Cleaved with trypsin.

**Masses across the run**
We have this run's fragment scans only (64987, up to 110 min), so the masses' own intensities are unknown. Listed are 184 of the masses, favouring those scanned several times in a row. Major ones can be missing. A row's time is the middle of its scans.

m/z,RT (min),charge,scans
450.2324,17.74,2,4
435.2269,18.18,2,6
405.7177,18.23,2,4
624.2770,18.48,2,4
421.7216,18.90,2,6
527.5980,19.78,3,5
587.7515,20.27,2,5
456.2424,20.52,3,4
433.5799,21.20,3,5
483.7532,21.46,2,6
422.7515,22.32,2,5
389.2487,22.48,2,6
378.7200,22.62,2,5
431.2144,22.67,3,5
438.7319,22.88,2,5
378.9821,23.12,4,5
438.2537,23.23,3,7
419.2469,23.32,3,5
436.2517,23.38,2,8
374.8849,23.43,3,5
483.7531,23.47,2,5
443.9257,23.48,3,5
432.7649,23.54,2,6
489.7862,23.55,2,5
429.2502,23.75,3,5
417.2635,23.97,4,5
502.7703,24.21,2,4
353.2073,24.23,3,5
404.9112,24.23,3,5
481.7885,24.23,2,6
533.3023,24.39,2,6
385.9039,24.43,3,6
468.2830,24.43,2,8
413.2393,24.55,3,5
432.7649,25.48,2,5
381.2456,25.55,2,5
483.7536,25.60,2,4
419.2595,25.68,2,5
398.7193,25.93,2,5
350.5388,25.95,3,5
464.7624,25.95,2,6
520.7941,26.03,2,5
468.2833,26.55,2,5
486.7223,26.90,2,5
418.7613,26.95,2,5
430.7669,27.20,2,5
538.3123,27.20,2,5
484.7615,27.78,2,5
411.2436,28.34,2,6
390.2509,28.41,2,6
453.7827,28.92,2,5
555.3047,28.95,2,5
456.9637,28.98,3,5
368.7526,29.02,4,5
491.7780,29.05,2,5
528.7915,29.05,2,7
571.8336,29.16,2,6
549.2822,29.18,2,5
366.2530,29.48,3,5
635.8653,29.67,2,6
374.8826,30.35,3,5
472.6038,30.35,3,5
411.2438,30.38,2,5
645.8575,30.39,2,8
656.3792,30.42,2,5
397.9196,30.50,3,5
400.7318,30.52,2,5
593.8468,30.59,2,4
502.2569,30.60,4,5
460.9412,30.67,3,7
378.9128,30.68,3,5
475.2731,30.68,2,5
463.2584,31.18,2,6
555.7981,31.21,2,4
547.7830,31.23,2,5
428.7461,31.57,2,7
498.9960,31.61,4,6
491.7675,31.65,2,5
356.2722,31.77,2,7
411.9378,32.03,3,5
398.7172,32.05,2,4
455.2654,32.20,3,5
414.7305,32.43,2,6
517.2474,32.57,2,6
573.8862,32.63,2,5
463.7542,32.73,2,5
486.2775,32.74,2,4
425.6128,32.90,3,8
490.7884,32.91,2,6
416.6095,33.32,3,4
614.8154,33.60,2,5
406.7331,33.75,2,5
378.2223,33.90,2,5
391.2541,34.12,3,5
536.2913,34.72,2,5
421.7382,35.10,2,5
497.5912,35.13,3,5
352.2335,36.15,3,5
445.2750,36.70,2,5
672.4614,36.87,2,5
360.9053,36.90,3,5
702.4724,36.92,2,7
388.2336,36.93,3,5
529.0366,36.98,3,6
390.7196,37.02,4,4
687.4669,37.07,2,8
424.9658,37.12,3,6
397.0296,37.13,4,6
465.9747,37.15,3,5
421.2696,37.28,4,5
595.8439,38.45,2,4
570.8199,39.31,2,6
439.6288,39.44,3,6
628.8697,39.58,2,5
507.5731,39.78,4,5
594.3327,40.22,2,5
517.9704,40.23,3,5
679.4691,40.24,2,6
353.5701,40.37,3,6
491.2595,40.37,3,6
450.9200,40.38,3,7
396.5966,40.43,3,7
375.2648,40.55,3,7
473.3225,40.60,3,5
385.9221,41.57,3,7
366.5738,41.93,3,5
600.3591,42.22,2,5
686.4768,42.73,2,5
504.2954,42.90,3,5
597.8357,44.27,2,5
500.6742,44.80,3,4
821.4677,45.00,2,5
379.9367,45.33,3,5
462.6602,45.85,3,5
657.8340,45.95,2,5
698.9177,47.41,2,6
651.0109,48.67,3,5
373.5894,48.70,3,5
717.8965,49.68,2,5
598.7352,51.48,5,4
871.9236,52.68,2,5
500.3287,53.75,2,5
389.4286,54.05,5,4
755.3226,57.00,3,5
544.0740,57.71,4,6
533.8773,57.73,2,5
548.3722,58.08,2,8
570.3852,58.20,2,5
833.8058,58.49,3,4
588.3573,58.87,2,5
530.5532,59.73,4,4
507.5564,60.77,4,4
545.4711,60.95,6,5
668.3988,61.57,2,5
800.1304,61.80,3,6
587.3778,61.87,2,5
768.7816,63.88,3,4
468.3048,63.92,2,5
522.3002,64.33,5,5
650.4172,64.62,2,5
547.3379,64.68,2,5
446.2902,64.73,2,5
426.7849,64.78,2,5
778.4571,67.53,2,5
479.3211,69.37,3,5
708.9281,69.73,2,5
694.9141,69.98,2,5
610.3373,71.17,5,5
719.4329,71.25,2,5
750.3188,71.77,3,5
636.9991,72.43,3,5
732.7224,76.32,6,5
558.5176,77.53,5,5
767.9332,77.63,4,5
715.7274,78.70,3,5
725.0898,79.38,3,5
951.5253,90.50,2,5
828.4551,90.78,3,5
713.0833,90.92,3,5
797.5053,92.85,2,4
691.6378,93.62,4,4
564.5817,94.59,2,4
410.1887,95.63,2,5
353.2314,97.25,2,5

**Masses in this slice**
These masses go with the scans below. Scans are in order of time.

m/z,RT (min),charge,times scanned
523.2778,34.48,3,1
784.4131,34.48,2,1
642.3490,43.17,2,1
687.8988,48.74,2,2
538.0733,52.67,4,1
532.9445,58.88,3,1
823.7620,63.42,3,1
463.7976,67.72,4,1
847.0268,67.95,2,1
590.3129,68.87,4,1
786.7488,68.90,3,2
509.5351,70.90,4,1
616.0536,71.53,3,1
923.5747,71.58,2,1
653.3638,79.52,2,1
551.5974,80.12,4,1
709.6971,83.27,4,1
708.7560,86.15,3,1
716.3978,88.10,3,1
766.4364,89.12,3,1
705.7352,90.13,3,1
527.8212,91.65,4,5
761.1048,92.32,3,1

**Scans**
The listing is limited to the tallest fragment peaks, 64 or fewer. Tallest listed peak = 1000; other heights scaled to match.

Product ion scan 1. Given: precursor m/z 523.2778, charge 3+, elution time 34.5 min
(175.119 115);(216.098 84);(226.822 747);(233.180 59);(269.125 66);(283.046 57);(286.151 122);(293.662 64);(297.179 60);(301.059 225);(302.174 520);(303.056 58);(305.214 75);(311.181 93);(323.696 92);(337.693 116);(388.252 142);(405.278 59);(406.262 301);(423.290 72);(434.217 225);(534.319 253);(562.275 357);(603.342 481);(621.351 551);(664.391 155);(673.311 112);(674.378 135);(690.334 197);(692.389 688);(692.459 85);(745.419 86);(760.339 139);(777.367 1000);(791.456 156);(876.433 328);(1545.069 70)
Assignment: [TMTpro]-TQSAVSQQMQR
Posterior probability: 0.99
Annotation: 175.119 is y1; 216.098 is int. QS; 286.151 is y2-NH3; 305.214 is tag ion; 406.262 is b1; 434.217 is y3; 534.319 is b2; 562.275 is y4; 603.342 is b3-H2O; 621.351 is b3; 664.391 is a4; 673.311 is y5-NH3; 674.378 is b4-H2O; 690.334 is y5; 692.389 is b4; 760.339 is y6-NH3; 777.367 is y6; 791.456 is b5; 876.433 is y7

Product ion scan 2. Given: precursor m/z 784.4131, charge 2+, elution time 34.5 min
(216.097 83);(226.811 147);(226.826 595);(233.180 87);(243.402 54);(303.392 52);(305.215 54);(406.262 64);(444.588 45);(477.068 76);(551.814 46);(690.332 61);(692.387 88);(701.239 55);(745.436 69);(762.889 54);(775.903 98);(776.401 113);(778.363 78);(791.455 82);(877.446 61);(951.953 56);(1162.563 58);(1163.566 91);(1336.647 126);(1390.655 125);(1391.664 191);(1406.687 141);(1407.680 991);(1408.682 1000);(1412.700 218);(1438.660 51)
Same neutral mass as scan 1, in a different charge state and at about the same time. Shared peaks include that scan's b1, b4, b5 and y5.
Assignment: [TMTpro]-TQSAVSQQMQR
Posterior probability: 0.90
Annotation: 305.215 is tag ion; 406.262 is b1; 690.332 is y5; 692.387 is b4; 775.903 is p-NH3++; 776.401 is p-NH3++ isotope; 791.455 is b5; 1162.563 is y10

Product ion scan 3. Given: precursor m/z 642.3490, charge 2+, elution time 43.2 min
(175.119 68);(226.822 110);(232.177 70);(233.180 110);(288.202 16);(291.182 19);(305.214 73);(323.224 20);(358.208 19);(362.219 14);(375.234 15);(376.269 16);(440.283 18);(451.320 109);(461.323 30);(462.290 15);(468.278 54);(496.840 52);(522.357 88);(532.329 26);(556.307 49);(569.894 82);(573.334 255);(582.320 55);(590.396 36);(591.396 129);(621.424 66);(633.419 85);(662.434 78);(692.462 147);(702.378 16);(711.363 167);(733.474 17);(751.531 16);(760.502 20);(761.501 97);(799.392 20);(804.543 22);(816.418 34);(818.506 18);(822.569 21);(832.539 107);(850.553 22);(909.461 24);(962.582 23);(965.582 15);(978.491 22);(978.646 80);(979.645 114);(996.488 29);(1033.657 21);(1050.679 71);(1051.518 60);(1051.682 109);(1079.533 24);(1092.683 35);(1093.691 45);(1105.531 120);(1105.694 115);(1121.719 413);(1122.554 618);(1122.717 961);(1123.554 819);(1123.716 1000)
Assignment: [TMTpro]-YNEPTSLR
Posterior probability: 0.90
Annotation: 175.119 is y1; 288.202 is y2; 305.214 is tag ion; 358.208 is y3-NH3; 375.234 is y3; 440.283 is a1; 468.278 is b1; 556.307 is y5-NH3; 573.334 is y5; 582.320 is b2; 702.378 is y6; 711.363 is b3; 799.392 is y7-NH3; 816.418 is y7; 909.461 is b5; 978.491 is b6-H2O; 996.488 is b6

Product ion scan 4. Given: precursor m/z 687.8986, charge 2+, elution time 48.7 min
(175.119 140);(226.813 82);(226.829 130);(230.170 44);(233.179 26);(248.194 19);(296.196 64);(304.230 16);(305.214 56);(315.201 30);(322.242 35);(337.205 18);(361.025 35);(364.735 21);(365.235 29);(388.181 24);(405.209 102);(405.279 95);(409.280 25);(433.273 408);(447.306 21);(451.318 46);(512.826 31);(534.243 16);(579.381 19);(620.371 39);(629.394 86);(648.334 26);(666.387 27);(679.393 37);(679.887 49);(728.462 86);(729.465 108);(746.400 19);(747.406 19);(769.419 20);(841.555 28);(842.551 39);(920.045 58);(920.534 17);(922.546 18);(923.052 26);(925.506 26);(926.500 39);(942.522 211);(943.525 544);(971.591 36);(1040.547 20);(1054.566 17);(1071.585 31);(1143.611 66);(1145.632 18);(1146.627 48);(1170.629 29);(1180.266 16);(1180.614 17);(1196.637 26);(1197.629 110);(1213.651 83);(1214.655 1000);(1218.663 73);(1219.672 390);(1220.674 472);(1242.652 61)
Assignment: [TMTpro]-QPVVIETER
Posterior probability: 0.99
Annotation: 175.119 is y1; 296.196 is int. PVV; 305.214 is tag ion; 388.181 is y3-NH3; 405.209 is y3; 405.279 is a1; 409.280 is int. PVVI; 433.273 is b1; 629.394 is b3; 728.462 is b4; 746.400 is y6; 841.555 is b5; 925.506 is y8-NH3; 942.522 is y8

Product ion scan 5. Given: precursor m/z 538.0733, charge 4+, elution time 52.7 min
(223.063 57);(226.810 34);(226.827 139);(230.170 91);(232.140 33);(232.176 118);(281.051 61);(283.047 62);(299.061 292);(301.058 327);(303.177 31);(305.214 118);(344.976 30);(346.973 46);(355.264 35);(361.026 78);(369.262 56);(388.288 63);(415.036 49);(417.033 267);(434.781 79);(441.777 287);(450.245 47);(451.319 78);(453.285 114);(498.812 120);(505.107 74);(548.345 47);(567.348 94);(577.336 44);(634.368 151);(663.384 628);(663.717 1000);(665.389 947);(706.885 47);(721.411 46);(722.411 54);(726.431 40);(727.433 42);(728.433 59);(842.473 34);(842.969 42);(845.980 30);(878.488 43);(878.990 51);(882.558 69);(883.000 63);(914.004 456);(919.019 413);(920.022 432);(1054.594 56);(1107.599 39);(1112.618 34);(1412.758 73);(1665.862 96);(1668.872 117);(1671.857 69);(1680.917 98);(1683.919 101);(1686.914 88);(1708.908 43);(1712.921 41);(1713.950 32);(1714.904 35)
Assignment: [TMTpro]-K[TMTpro]MQVGDK[TMTpro]FAGR
Posterior probability: 0.90
Annotation: 232.140 is y2; 303.177 is y3; 305.214 is tag ion; 369.262 is b1++; 434.781 is b2++; 441.777 is y5++; 450.245 is y4; 498.812 is b3++; 548.345 is b4++; 567.348 is b7+++; 577.336 is y8++; 634.368 is b6++; 706.885 is y10++; 1054.594 is y7; 1412.758 is y10

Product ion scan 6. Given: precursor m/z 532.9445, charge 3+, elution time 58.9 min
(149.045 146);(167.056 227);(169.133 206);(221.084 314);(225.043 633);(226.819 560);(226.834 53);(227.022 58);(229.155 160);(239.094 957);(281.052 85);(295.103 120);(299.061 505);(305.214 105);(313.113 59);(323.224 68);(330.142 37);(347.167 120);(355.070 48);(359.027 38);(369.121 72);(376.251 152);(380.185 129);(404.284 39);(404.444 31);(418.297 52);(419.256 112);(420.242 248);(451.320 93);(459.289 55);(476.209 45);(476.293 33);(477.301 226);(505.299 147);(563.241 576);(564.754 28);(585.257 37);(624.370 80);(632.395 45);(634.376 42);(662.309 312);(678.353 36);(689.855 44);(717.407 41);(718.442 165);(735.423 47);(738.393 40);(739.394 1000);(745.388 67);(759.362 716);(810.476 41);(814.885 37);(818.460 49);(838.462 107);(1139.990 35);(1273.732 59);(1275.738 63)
Assignment: [TMTpro]-ATFDVPVSEGDR
Posterior probability: 0.99
Annotation: 305.214 is tag ion; 330.142 is y3-NH3; 347.167 is y3; 376.251 is b1; 380.185 is y7++; 459.289 is b2-H2O; 476.209 is y4; 477.301 is b2; 563.241 is y5; 624.370 is b3; 662.309 is y6; 739.394 is b4; 759.362 is y7; 838.462 is b5

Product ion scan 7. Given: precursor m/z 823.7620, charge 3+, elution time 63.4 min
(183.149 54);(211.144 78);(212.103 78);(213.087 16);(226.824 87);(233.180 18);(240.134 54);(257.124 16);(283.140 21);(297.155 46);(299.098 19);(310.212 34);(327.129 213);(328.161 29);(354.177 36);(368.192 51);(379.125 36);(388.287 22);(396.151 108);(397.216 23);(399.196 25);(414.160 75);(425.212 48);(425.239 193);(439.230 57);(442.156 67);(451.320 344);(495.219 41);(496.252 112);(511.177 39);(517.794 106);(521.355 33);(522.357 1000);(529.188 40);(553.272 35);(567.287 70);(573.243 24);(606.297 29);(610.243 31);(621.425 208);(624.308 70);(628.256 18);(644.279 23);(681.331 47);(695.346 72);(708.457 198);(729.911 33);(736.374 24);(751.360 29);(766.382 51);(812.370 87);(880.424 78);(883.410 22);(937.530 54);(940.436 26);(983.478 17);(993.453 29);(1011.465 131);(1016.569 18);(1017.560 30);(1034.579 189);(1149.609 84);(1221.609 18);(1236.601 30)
Assignment: GAAPAAGGAAAGGMPLVDPNDSVAK[TMTpro]
Posterior probability: 0.99
Annotation: 183.149 is int. PL-CO; 211.144 is int. PL; 212.103 is int. PN; 213.087 is int. DP; 240.134 is int. AAP; 257.124 is int. AAGG; 297.155 is b4; 310.212 is int. PLV; 327.129 is int. DPN; 354.177 is int. PAAGG; 368.192 is b5; 414.160 is int. PNDS; 425.212 is int. PAAGGA; 425.239 is int. PLVD; 439.230 is b6; 442.156 is int. DPND; 451.320 is y1; 496.252 is b7; 517.794 is y7++; 522.357 is y2; 553.272 is b8; 606.297 is b9-H2O; 621.425 is y3; 624.308 is b9; 695.346 is b10; 708.457 is y4; 729.911 is y11++; 766.382 is b11; 880.424 is b13; 937.530 is y6; 983.478 is a14; 993.453 is b14-H2O; 1011.465 is b14; 1016.569 is y7-H2O; 1017.560 is y7-NH3; 1034.579 is y7; 1149.609 is y8; 1221.609 is b16

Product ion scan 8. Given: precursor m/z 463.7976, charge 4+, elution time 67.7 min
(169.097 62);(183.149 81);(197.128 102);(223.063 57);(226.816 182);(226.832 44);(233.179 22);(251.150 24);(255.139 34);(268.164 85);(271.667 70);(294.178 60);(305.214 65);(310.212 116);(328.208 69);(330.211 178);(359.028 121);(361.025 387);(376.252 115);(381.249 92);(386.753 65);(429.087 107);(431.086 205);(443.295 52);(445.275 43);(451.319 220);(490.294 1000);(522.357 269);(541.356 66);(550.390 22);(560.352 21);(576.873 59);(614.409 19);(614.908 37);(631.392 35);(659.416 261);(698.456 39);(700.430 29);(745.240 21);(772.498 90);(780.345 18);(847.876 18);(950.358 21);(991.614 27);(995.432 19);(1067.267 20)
Assignment: [TMTpro]-ANPIAPVIIHAK[TMTpro]
Posterior probability: 0.99
Annotation: 169.097 is int. AP; 197.128 is int. PV; 251.150 is int. IH; 268.164 is int. APV; 305.214 is tag ion; 310.212 is int. PVI; 330.211 is y3++; 376.252 is b1; 381.249 is int. IAPV; 386.753 is y4++; 443.295 is y5++; 451.319 is y1; 490.294 is b2; 522.357 is y2; 541.356 is y7++; 560.352 is int. PVIIH; 576.873 is y8++; 631.392 is int. PVIIHA; 659.416 is y3; 700.430 is b4; 772.498 is y4

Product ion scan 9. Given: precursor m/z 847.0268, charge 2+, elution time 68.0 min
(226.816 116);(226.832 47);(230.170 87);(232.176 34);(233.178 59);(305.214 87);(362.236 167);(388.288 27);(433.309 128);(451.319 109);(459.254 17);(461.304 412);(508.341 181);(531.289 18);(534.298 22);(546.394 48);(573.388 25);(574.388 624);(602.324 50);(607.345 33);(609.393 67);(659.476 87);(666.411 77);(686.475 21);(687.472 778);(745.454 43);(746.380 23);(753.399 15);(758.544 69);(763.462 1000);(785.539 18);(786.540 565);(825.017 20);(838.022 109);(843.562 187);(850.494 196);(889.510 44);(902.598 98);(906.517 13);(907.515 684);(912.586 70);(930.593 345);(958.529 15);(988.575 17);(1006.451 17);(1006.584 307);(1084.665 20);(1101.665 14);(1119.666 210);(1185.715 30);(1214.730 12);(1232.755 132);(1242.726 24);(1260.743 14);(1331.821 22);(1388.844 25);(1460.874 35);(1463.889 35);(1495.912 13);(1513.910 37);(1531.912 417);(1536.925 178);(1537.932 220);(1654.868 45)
Assignment: [TMTpro]-GVLLVGSPGTGK[TMTpro]
Posterior probability: 0.99
Annotation: 305.214 is tag ion; 362.236 is b1; 433.309 is a2; 451.319 is y1; 461.304 is b2; 508.341 is y2; 546.394 is a3; 574.388 is b3; 609.393 is y3; 659.476 is a4; 666.411 is y4; 687.472 is b4; 745.454 is y5-H2O; 758.544 is a5; 763.462 is y5; 786.540 is b5; 838.022 is p-H2O++; 843.562 is b6; 850.494 is y6; 889.510 is y7-H2O; 902.598 is a7; 907.515 is y7; 912.586 is b7-H2O; 930.593 is b7; 988.575 is y8-H2O; 1006.584 is y8; 1084.665 is b9; 1101.665 is y9-H2O; 1119.666 is y9; 1185.715 is b10; 1232.755 is y10; 1242.726 is b11; 1331.821 is y11

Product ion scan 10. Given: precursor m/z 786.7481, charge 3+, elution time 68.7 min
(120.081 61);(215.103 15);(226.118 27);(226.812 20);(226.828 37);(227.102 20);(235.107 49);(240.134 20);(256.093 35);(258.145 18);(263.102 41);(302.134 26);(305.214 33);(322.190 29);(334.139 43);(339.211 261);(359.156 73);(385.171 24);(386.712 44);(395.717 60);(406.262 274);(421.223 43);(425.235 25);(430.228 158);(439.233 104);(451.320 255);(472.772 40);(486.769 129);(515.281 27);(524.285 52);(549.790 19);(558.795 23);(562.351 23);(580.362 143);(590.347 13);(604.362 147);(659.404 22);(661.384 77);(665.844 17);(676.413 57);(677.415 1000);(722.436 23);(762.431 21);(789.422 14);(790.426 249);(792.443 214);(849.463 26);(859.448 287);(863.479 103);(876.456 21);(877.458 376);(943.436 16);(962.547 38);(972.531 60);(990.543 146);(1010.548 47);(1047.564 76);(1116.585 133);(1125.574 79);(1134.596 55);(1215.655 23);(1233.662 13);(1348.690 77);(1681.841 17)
Assignment: [TMTpro]-TPTGESIGSVDFADPEK[TMTpro]
Posterior probability: 0.99
Annotation: 120.081 is imm(F); 215.103 is int. VD; 227.102 is int. PE; 235.107 is int. DF-CO; 240.134 is int. SIG-H2O; 258.145 is int. SIG; 263.102 is int. DF; 302.134 is int. SVD; 305.214 is tag ion; 334.139 is int. DFA; 339.211 is y3++; 359.156 is int. GSVD; 385.171 is int. PTGE; 406.262 is b1; 451.320 is y1; 562.351 is y2-H2O; 580.362 is y2; 604.362 is b3; 659.404 is y3-H2O; 661.384 is b4; 677.415 is y3; 762.431 is a5; 790.426 is b5; 792.443 is y4; 849.463 is a6; 859.448 is b6-H2O; 863.479 is y5; 877.458 is b6; 962.547 is a7; 972.531 is b7-H2O; 990.543 is b7; 1010.548 is y6; 1047.564 is b8; 1116.585 is b9-H2O; 1125.574 is y7; 1134.596 is b9; 1215.655 is b10-H2O; 1233.662 is b10; 1348.690 is b11

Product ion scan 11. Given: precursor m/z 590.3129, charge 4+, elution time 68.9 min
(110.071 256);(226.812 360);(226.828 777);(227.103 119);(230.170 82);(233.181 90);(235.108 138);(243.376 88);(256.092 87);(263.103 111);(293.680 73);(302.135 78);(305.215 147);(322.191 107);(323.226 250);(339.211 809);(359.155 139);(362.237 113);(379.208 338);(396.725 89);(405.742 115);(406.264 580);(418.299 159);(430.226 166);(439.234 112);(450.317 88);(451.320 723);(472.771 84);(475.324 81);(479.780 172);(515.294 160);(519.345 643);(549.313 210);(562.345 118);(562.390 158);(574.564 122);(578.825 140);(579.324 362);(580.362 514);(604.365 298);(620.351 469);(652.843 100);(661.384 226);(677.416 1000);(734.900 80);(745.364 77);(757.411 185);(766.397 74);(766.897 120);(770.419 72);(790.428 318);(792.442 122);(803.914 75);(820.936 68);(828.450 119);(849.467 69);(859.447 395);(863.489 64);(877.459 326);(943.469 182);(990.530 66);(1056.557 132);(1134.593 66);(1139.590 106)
The same neutral mass as scan 10, at another charge and at about the same time. Shared peaks include that scan's b5, b6, b9, y1, y2, y3, y3++ and y4.
Assignment: [TMTpro]-TPTGESIGSVDFADPEK[TMTpro]
Posterior probability: 0.99
Annotation: 227.103 is int. PE; 235.108 is int. DF-CO; 263.103 is int. DF; 302.135 is int. SVD; 305.215 is tag ion; 339.211 is y3++; 359.155 is int. GSVD; 396.725 is y4++; 406.264 is b1; 451.320 is y1; 475.324 is a2; 580.362 is y2; 604.365 is b3; 661.384 is b4; 677.416 is y3; 790.428 is b5; 792.442 is y4; 849.467 is a6; 859.447 is b6-H2O; 877.459 is b6; 1134.593 is b9

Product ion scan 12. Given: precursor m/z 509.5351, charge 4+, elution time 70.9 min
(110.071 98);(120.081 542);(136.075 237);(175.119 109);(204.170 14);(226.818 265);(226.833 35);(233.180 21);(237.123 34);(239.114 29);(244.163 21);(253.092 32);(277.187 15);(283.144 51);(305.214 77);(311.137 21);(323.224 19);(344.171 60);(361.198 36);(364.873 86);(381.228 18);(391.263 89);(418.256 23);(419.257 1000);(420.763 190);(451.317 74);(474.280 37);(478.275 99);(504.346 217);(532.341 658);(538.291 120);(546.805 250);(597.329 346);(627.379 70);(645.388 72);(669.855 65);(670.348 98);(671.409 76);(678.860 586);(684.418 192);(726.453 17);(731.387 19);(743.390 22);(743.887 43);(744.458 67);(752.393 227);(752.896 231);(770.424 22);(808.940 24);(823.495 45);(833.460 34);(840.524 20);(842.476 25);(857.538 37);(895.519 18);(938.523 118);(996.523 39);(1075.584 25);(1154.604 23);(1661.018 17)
Assignment: [TMTpro]-NIFYTHDRPLLWR
Posterior probability: 0.99
Annotation: 110.071 is imm(H); 120.081 is imm(F); 136.075 is imm(Y); 175.119 is y1; 239.114 is int. TH; 253.092 is int. HD; 283.144 is int. FY-CO; 305.214 is tag ion; 311.137 is int. FY; 344.171 is y2-NH3; 361.198 is y2; 364.873 is y8+++; 391.263 is a1; 419.257 is b1; 420.763 is y6++; 474.280 is y3; 478.275 is y7++; 504.346 is a2; 532.341 is b2; 538.291 is y8-NH3++; 546.805 is y8++; 597.329 is y9++; 669.855 is y10-H2O++; 670.348 is y10-NH3++; 678.860 is y10++; 684.418 is y5; 743.390 is y11-H2O++; 743.887 is y11-NH3++; 752.393 is y11++; 752.896 is y11++ isotope; 808.940 is y12++; 823.495 is y6-NH3; 840.524 is y6; 842.476 is b4; 938.523 is y7-NH3; 1075.584 is y8-NH3

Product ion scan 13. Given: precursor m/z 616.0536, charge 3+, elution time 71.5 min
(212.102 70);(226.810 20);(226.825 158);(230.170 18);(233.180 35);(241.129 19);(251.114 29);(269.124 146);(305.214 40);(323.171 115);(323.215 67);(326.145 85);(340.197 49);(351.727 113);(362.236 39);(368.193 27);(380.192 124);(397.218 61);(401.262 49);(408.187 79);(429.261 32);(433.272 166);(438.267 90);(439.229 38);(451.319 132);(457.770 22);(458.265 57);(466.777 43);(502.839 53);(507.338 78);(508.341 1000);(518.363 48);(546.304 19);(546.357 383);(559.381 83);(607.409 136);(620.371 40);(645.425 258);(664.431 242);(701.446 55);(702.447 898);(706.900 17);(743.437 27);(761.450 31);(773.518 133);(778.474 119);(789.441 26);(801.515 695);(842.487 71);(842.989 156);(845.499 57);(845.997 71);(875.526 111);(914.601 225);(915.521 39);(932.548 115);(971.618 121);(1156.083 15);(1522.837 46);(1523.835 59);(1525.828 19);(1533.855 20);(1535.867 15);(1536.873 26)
Assignment: [TMTpro]-GAIVGVIGPNGVGK[TMTpro]
Posterior probability: 0.99
Annotation: 212.102 is int. PN; 269.124 is int. GPN; 305.214 is tag ion; 326.145 is int. GPNG; 362.236 is b1; 368.193 is int. PNGV; 433.272 is b2; 438.267 is y6++; 451.319 is y1; 458.265 is y7-NH3++; 466.777 is y7++; 508.341 is y2; 518.363 is a3; 546.357 is b3; 607.409 is y3; 645.425 is b4; 664.431 is y4; 702.447 is b5; 761.450 is y5-NH3; 773.518 is a6; 778.474 is y5; 801.515 is b6; 875.526 is y6; 914.601 is b7; 915.521 is y7-NH3; 932.548 is y7; 971.618 is b8

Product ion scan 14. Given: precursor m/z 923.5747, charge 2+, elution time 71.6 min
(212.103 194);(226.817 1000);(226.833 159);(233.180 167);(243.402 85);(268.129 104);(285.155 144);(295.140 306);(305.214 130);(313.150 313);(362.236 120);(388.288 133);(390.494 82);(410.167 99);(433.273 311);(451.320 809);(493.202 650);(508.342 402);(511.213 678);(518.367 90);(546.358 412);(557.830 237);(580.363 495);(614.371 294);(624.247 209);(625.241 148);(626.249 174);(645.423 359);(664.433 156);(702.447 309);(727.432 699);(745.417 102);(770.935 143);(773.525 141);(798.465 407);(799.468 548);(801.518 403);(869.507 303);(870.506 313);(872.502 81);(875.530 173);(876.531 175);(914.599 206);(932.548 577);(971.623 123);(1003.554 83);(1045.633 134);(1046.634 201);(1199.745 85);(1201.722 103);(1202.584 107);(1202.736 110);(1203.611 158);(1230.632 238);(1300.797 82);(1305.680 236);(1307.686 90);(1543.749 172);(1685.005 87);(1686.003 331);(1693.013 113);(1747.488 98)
The same neutral mass as scan 13, at another charge and at about the same time. Shared peaks include scan 13's b6, b7, b8, y1, y2, y4, y6 and y7.
Assignment: [TMTpro]-GAIVGVIGPNGVGK[TMTpro]
Posterior probability: 0.99
Annotation: 305.214 is tag ion; 362.236 is b1; 433.273 is b2; 451.320 is y1; 508.342 is y2; 518.367 is a3; 546.358 is b3; 645.423 is b4; 664.433 is y4; 702.447 is b5; 773.525 is a6; 801.518 is b6; 875.530 is y6; 876.531 is y6 isotope; 914.599 is b7; 932.548 is y7; 971.623 is b8; 1045.633 is y8; 1201.722 is y10; 1202.736 is y10 isotope; 1300.797 is y11

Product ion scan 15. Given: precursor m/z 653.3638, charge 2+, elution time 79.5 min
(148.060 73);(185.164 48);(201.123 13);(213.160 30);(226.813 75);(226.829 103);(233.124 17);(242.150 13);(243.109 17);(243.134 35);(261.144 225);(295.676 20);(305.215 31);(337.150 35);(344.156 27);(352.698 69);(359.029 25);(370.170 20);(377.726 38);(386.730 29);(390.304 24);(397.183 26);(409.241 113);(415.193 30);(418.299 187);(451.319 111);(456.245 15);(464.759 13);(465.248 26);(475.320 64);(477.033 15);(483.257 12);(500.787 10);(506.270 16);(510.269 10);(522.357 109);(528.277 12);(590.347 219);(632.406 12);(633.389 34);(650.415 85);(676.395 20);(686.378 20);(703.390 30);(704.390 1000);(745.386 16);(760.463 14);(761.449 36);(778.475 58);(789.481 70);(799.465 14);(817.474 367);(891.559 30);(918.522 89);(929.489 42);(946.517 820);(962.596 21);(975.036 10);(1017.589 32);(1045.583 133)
Assignment: [TMTpro]-LGDNLEVLE
Posterior probability: 0.99
Annotation: 148.060 is y1; 185.164 is int. VL-CO; 213.160 is int. VL; 243.134 is y2-H2O; 261.144 is y2; 305.215 is tag ion; 390.304 is a1; 418.299 is b1; 456.245 is int. NLEV; 475.320 is b2; 590.347 is b3; 676.395 is a4; 686.378 is b4-H2O; 704.390 is b4; 789.481 is a5; 799.465 is b5-H2O; 817.474 is b5; 918.522 is a6; 929.489 is b6-NH3; 946.517 is b6; 1017.589 is a7; 1045.583 is b7

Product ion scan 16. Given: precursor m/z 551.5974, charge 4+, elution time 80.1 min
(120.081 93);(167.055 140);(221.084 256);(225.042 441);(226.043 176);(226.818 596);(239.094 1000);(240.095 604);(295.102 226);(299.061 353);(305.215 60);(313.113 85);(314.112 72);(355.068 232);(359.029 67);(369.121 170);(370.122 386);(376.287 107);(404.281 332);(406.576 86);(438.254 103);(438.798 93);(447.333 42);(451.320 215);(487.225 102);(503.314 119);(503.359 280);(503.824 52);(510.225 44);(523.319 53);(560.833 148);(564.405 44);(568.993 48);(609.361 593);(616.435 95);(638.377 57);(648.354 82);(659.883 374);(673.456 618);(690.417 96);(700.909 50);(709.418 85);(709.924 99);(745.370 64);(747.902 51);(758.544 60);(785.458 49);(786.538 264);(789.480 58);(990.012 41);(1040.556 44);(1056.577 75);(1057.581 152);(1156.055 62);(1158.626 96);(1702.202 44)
Assignment: [TMTpro]-VVLGLVTPDEGVIK[TMTpro]R
Posterior probability: 0.99
Annotation: 305.215 is tag ion; 376.287 is a1; 404.281 is b1; 406.576 is y8+++; 438.798 is y5++; 560.833 is y7++; 609.361 is y8++; 616.435 is b3; 659.883 is y9++; 673.456 is b4; 700.909 is y10-NH3++; 709.418 is y10++; 709.924 is y10++ isotope; 758.544 is a5; 785.458 is y12-H2O++; 786.538 is b5

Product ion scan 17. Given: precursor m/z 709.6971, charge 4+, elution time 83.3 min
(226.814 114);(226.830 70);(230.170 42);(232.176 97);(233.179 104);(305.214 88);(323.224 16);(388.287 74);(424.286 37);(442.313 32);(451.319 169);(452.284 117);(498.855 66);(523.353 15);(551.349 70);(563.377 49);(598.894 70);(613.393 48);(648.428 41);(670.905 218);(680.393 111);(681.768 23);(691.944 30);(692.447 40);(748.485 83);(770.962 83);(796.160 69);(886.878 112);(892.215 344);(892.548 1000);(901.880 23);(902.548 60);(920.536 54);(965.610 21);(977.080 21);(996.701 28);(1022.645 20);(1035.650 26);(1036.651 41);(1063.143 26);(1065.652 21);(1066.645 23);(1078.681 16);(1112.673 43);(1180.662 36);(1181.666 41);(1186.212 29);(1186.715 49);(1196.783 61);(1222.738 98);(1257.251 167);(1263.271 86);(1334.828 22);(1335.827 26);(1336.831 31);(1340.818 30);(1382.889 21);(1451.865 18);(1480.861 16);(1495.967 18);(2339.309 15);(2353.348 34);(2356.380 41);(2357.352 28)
Assignment: [TMTpro]-FVEIK[TMTpro]DLSVAELK[TMTpro]K[TMTpro]
Posterior probability: 0.99
Annotation: 305.214 is tag ion; 424.286 is a1; 442.313 is y2++; 451.319 is y1; 452.284 is b1; 498.855 is y3++; 523.353 is a2; 551.349 is b2; 563.377 is y4++; 598.894 is y5++; 613.393 is b5++; 648.428 is y6++; 670.905 is b6++; 680.393 is b3; 681.768 is y10+++; 691.944 is y7++; 692.447 is y7++ isotope; 748.485 is y8++; 770.962 is b8++; 920.536 is b11++; 977.080 is b12++; 996.701 is y3; 1196.783 is y5; 1382.889 is y7; 1495.967 is y8

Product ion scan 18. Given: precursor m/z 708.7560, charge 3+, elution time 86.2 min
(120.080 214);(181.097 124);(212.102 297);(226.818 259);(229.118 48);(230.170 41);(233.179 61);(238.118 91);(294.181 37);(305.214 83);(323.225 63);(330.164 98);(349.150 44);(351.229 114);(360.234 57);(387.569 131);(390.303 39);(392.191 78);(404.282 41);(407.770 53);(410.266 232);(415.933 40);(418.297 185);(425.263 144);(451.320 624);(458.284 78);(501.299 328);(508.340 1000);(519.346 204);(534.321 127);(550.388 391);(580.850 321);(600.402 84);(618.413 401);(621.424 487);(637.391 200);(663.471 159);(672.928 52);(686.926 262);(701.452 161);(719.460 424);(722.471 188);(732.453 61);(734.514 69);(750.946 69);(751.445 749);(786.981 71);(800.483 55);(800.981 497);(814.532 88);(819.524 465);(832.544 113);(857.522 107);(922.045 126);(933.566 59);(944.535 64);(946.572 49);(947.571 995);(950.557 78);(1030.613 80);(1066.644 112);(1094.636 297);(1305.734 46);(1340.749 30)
Assignment: [TMTpro]-LTVTIDFPNPTIGK[TMTpro]
Posterior probability: 0.99
Annotation: 120.080 is imm(F); 212.102 is int. PN; 229.118 is int. ID; 305.214 is tag ion; 330.164 is int. TID; 390.303 is a1; 410.266 is y5++; 418.297 is b1; 451.320 is y1; 458.284 is y6-H2O++; 508.340 is y2; 519.346 is b2; 600.402 is b3-H2O; 618.413 is b3; 621.424 is y3; 701.452 is b4-H2O; 719.460 is b4; 722.471 is y4; 814.532 is b5-H2O; 819.524 is y5; 832.544 is b5; 933.566 is y6; 947.571 is b6; 1030.613 is y7; 1066.644 is a7; 1094.636 is b7; 1305.734 is b9

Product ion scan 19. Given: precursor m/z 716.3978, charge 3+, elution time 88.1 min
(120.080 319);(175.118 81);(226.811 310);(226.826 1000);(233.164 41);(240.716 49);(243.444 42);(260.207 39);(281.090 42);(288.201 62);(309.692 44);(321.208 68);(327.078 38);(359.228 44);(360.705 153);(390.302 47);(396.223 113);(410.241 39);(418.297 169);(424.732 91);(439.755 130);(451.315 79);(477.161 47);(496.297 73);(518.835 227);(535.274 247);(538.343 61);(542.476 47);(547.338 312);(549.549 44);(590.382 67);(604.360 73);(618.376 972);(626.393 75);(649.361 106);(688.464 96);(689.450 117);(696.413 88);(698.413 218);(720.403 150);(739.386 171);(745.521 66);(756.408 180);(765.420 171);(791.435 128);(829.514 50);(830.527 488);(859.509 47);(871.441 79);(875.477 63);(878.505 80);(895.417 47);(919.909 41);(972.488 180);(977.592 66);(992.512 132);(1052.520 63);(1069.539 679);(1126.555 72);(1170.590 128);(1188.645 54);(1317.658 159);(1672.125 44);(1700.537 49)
Assignment: [TMTpro]-LEAVIFTPTDW[Dioxidation]HLLR
Posterior probability: 0.90
Annotation: 120.080 is imm(F); 175.118 is y1; 288.201 is y2; 390.302 is a1; 418.297 is b1; 535.274 is y8++; 538.343 is y4; 547.338 is b2; 590.382 is a3; 618.376 is b3; 739.386 is y5-NH3; 756.408 is y5; 830.527 is b5; 871.441 is y6; 972.488 is y7; 977.592 is b6; 1052.520 is y8-NH3; 1069.539 is y8; 1170.590 is y9; 1317.658 is y10

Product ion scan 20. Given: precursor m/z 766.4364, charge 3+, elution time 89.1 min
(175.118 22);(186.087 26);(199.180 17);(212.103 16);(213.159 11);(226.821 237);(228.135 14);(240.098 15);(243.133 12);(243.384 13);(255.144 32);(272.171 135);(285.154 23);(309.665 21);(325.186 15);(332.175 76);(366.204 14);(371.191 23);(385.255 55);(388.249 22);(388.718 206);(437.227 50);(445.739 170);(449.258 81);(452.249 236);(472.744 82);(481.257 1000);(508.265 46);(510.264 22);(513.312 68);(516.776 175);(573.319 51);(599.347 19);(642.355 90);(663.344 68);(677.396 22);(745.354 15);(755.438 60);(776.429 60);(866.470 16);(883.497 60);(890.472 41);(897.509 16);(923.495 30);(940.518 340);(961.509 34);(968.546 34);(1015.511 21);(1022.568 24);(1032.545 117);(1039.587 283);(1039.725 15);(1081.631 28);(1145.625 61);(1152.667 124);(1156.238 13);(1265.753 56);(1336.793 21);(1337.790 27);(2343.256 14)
Assignment: [TMTpro]-M[Oxidation]PNLNAALIVGQLEQLPR
Posterior probability: 0.99
Annotation: 175.118 is y1; 186.087 is int. NA; 212.103 is int. PN; 213.159 is int. IV; 228.135 is int. NL; 243.133 is int. LE; 255.144 is y2-NH3; 272.171 is y2; 285.154 is int. VGQ; 325.186 is int. PNL; 371.191 is int. QLE; 385.255 is y3; 452.249 is b1; 510.264 is int. PNLNA; 513.312 is y4; 599.347 is b3-CH4SO; 642.355 is y5; 663.344 is b3; 755.438 is y6; 776.429 is b4; 866.470 is y7-NH3; 883.497 is y7; 890.472 is b5; 897.509 is b6-CH4SO; 923.495 is y8-NH3; 940.518 is y8; 961.509 is b6; 968.546 is b7-CH4SO; 1015.511 is b7-NH3; 1022.568 is y9-NH3; 1032.545 is b7; 1039.587 is y9; 1081.631 is b8-CH4SO; 1145.625 is b8; 1152.667 is y10; 1265.753 is y11; 1336.793 is y12; 1337.790 is y12 isotope

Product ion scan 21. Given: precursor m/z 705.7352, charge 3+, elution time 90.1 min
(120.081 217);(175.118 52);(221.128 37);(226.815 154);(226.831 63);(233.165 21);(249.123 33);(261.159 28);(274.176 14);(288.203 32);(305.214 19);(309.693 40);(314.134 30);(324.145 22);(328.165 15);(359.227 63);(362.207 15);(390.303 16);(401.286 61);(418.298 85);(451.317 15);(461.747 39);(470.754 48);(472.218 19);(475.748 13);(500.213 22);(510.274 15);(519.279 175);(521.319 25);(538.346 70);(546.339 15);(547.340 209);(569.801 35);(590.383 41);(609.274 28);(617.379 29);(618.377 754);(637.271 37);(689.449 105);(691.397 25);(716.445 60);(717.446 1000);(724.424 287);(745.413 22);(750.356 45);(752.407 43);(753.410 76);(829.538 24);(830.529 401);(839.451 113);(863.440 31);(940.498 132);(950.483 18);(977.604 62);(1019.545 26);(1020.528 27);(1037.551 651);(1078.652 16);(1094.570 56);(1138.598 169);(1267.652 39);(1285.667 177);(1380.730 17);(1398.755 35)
Compared with scan 19, the neutral mass is about 31.99 Da lighter. Shared peaks include that scan's b1, b2, b3, b5, b6, y1, y2 and y4. Shifted by that mass, divided by the ion's charge: scan 19's y5 to 724.424, y6 to 839.451, y7 to 940.498, y8 to 1037.551, y8++ to 519.279.
Assignment: [TMTpro]-LEAVIFTPTDWHLLR
Posterior probability: 0.99
Annotation: 120.081 is imm(F); 175.118 is y1; 221.128 is int. FT-CO; 249.123 is int. FT; 261.159 is y4-NH3++; 288.203 is y2; 305.214 is tag ion; 314.134 is int. PTD; 324.145 is int. WH; 362.207 is int. IFT; 390.303 is a1; 401.286 is y3; 418.298 is b1; 461.747 is y7-H2O++; 470.754 is y7++; 500.213 is int. PTDW; 510.274 is y8-H2O++; 519.279 is y8++; 521.319 is y4-NH3; 538.346 is y4; 547.340 is b2; 569.801 is y9++; 590.383 is a3; 618.377 is b3; 637.271 is int. PTDWH; 689.449 is a4; 717.446 is b4; 724.424 is y5; 750.356 is int. PTDWHL; 830.529 is b5; 839.451 is y6; 940.498 is y7; 977.604 is b6; 1019.545 is y8-H2O; 1020.528 is y8-NH3; 1037.551 is y8; 1078.652 is b7; 1138.598 is y9; 1267.652 is y10-H2O; 1285.667 is y10; 1380.730 is y11-H2O; 1398.755 is y11

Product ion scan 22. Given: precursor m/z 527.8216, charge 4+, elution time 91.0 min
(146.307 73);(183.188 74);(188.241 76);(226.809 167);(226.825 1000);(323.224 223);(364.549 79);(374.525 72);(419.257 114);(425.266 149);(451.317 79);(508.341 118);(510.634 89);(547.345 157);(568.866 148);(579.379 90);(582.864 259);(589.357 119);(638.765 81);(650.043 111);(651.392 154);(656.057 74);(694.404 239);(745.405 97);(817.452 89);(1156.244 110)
Assignment: unassigned

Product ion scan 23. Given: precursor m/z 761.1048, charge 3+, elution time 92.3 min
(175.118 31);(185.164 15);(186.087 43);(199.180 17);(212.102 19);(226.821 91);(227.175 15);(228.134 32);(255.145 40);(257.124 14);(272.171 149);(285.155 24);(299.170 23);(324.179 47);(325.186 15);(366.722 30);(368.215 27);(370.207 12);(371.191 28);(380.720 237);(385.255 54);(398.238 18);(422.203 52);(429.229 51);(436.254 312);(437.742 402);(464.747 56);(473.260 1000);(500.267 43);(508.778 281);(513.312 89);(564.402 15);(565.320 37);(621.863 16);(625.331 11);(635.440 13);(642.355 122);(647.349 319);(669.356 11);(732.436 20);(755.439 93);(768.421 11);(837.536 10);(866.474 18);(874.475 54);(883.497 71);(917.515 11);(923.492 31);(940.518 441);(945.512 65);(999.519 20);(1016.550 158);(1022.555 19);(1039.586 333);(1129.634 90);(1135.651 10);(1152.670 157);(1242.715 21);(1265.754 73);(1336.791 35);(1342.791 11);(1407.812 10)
Relative to scan 20, the neutral mass is about 15.99 Da lighter. Recurring here: that scan's y5, y6, y7, y8, y9, y10, y11 and y12. Shifted by that mass: scan 20's b1 to 436.254, b3 to 647.349, b5 to 874.475, b6 to 945.512, b7 to 1016.550.
Assignment: [TMTpro]-MPNLNAALIVGQLEQLPR
Posterior probability: 0.99
Annotation: 175.118 is y1; 186.087 is int. NA; 199.180 is int. LI-CO; 212.102 is int. PN; 227.175 is int. LI; 228.134 is int. NL; 255.145 is y2-NH3; 257.124 is int. NAA; 272.171 is y2; 285.155 is int. VGQ; 299.170 is int. LNA; 325.186 is int. PNL; 370.207 is int. LNAA; 371.191 is int. QLE; 385.255 is y3; 398.238 is int. IVGQ; 436.254 is b1; 513.312 is y4; 625.331 is y5-NH3; 642.355 is y5; 647.349 is b3; 755.439 is y6; 866.474 is y7-NH3; 874.475 is b5; 883.497 is y7; 917.515 is a6; 923.492 is y8-NH3; 940.518 is y8; 945.512 is b6; 999.519 is b7-NH3; 1016.550 is b7; 1022.555 is y9-NH3; 1039.586 is y9; 1129.634 is b8; 1135.651 is y10-NH3; 1152.670 is y10; 1242.715 is b9; 1265.754 is y11; 1336.791 is y12

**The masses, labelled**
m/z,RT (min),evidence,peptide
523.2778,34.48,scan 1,[TMTpro]-TQSAVSQQMQR
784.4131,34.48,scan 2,[TMTpro]-TQSAVSQQMQR
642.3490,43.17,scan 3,[TMTpro]-YNEPTSLR
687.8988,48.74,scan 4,[TMTpro]-QPVVIETER
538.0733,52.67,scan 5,[TMTpro]-K[TMTpro]MQVGDK[TMTpro]FAGR
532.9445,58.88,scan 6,[TMTpro]-ATFDVPVSEGDR
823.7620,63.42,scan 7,GAAPAAGGAAAGGMPLVDPNDSVAK[TMTpro]
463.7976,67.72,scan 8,[TMTpro]-ANPIAPVIIHAK[TMTpro]
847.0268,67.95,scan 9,[TMTpro]-GVLLVGSPGTGK[TMTpro]
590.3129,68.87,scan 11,[TMTpro]-TPTGESIGSVDFADPEK[TMTpro]
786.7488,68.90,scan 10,[TMTpro]-TPTGESIGSVDFADPEK[TMTpro]
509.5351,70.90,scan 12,[TMTpro]-NIFYTHDRPLLWR
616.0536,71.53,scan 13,[TMTpro]-GAIVGVIGPNGVGK[TMTpro]
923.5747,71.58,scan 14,[TMTpro]-GAIVGVIGPNGVGK[TMTpro]
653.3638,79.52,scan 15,[TMTpro]-LGDNLEVLE
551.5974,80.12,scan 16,[TMTpro]-VVLGLVTPDEGVIK[TMTpro]R
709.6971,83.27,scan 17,[TMTpro]-FVEIK[TMTpro]DLSVAELK[TMTpro]K[TMTpro]
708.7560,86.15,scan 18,[TMTpro]-LTVTIDFPNPTIGK[TMTpro]
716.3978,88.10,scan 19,[TMTpro]-LEAVIFTPTDW[Dioxidation]HLLR
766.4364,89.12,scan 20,[TMTpro]-M[Oxidation]PNLNAALIVGQLEQLPR
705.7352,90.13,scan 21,[TMTpro]-LEAVIFTPTDWHLLR
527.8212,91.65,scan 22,no label
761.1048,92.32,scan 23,[TMTpro]-MPNLNAALIVGQLEQLPR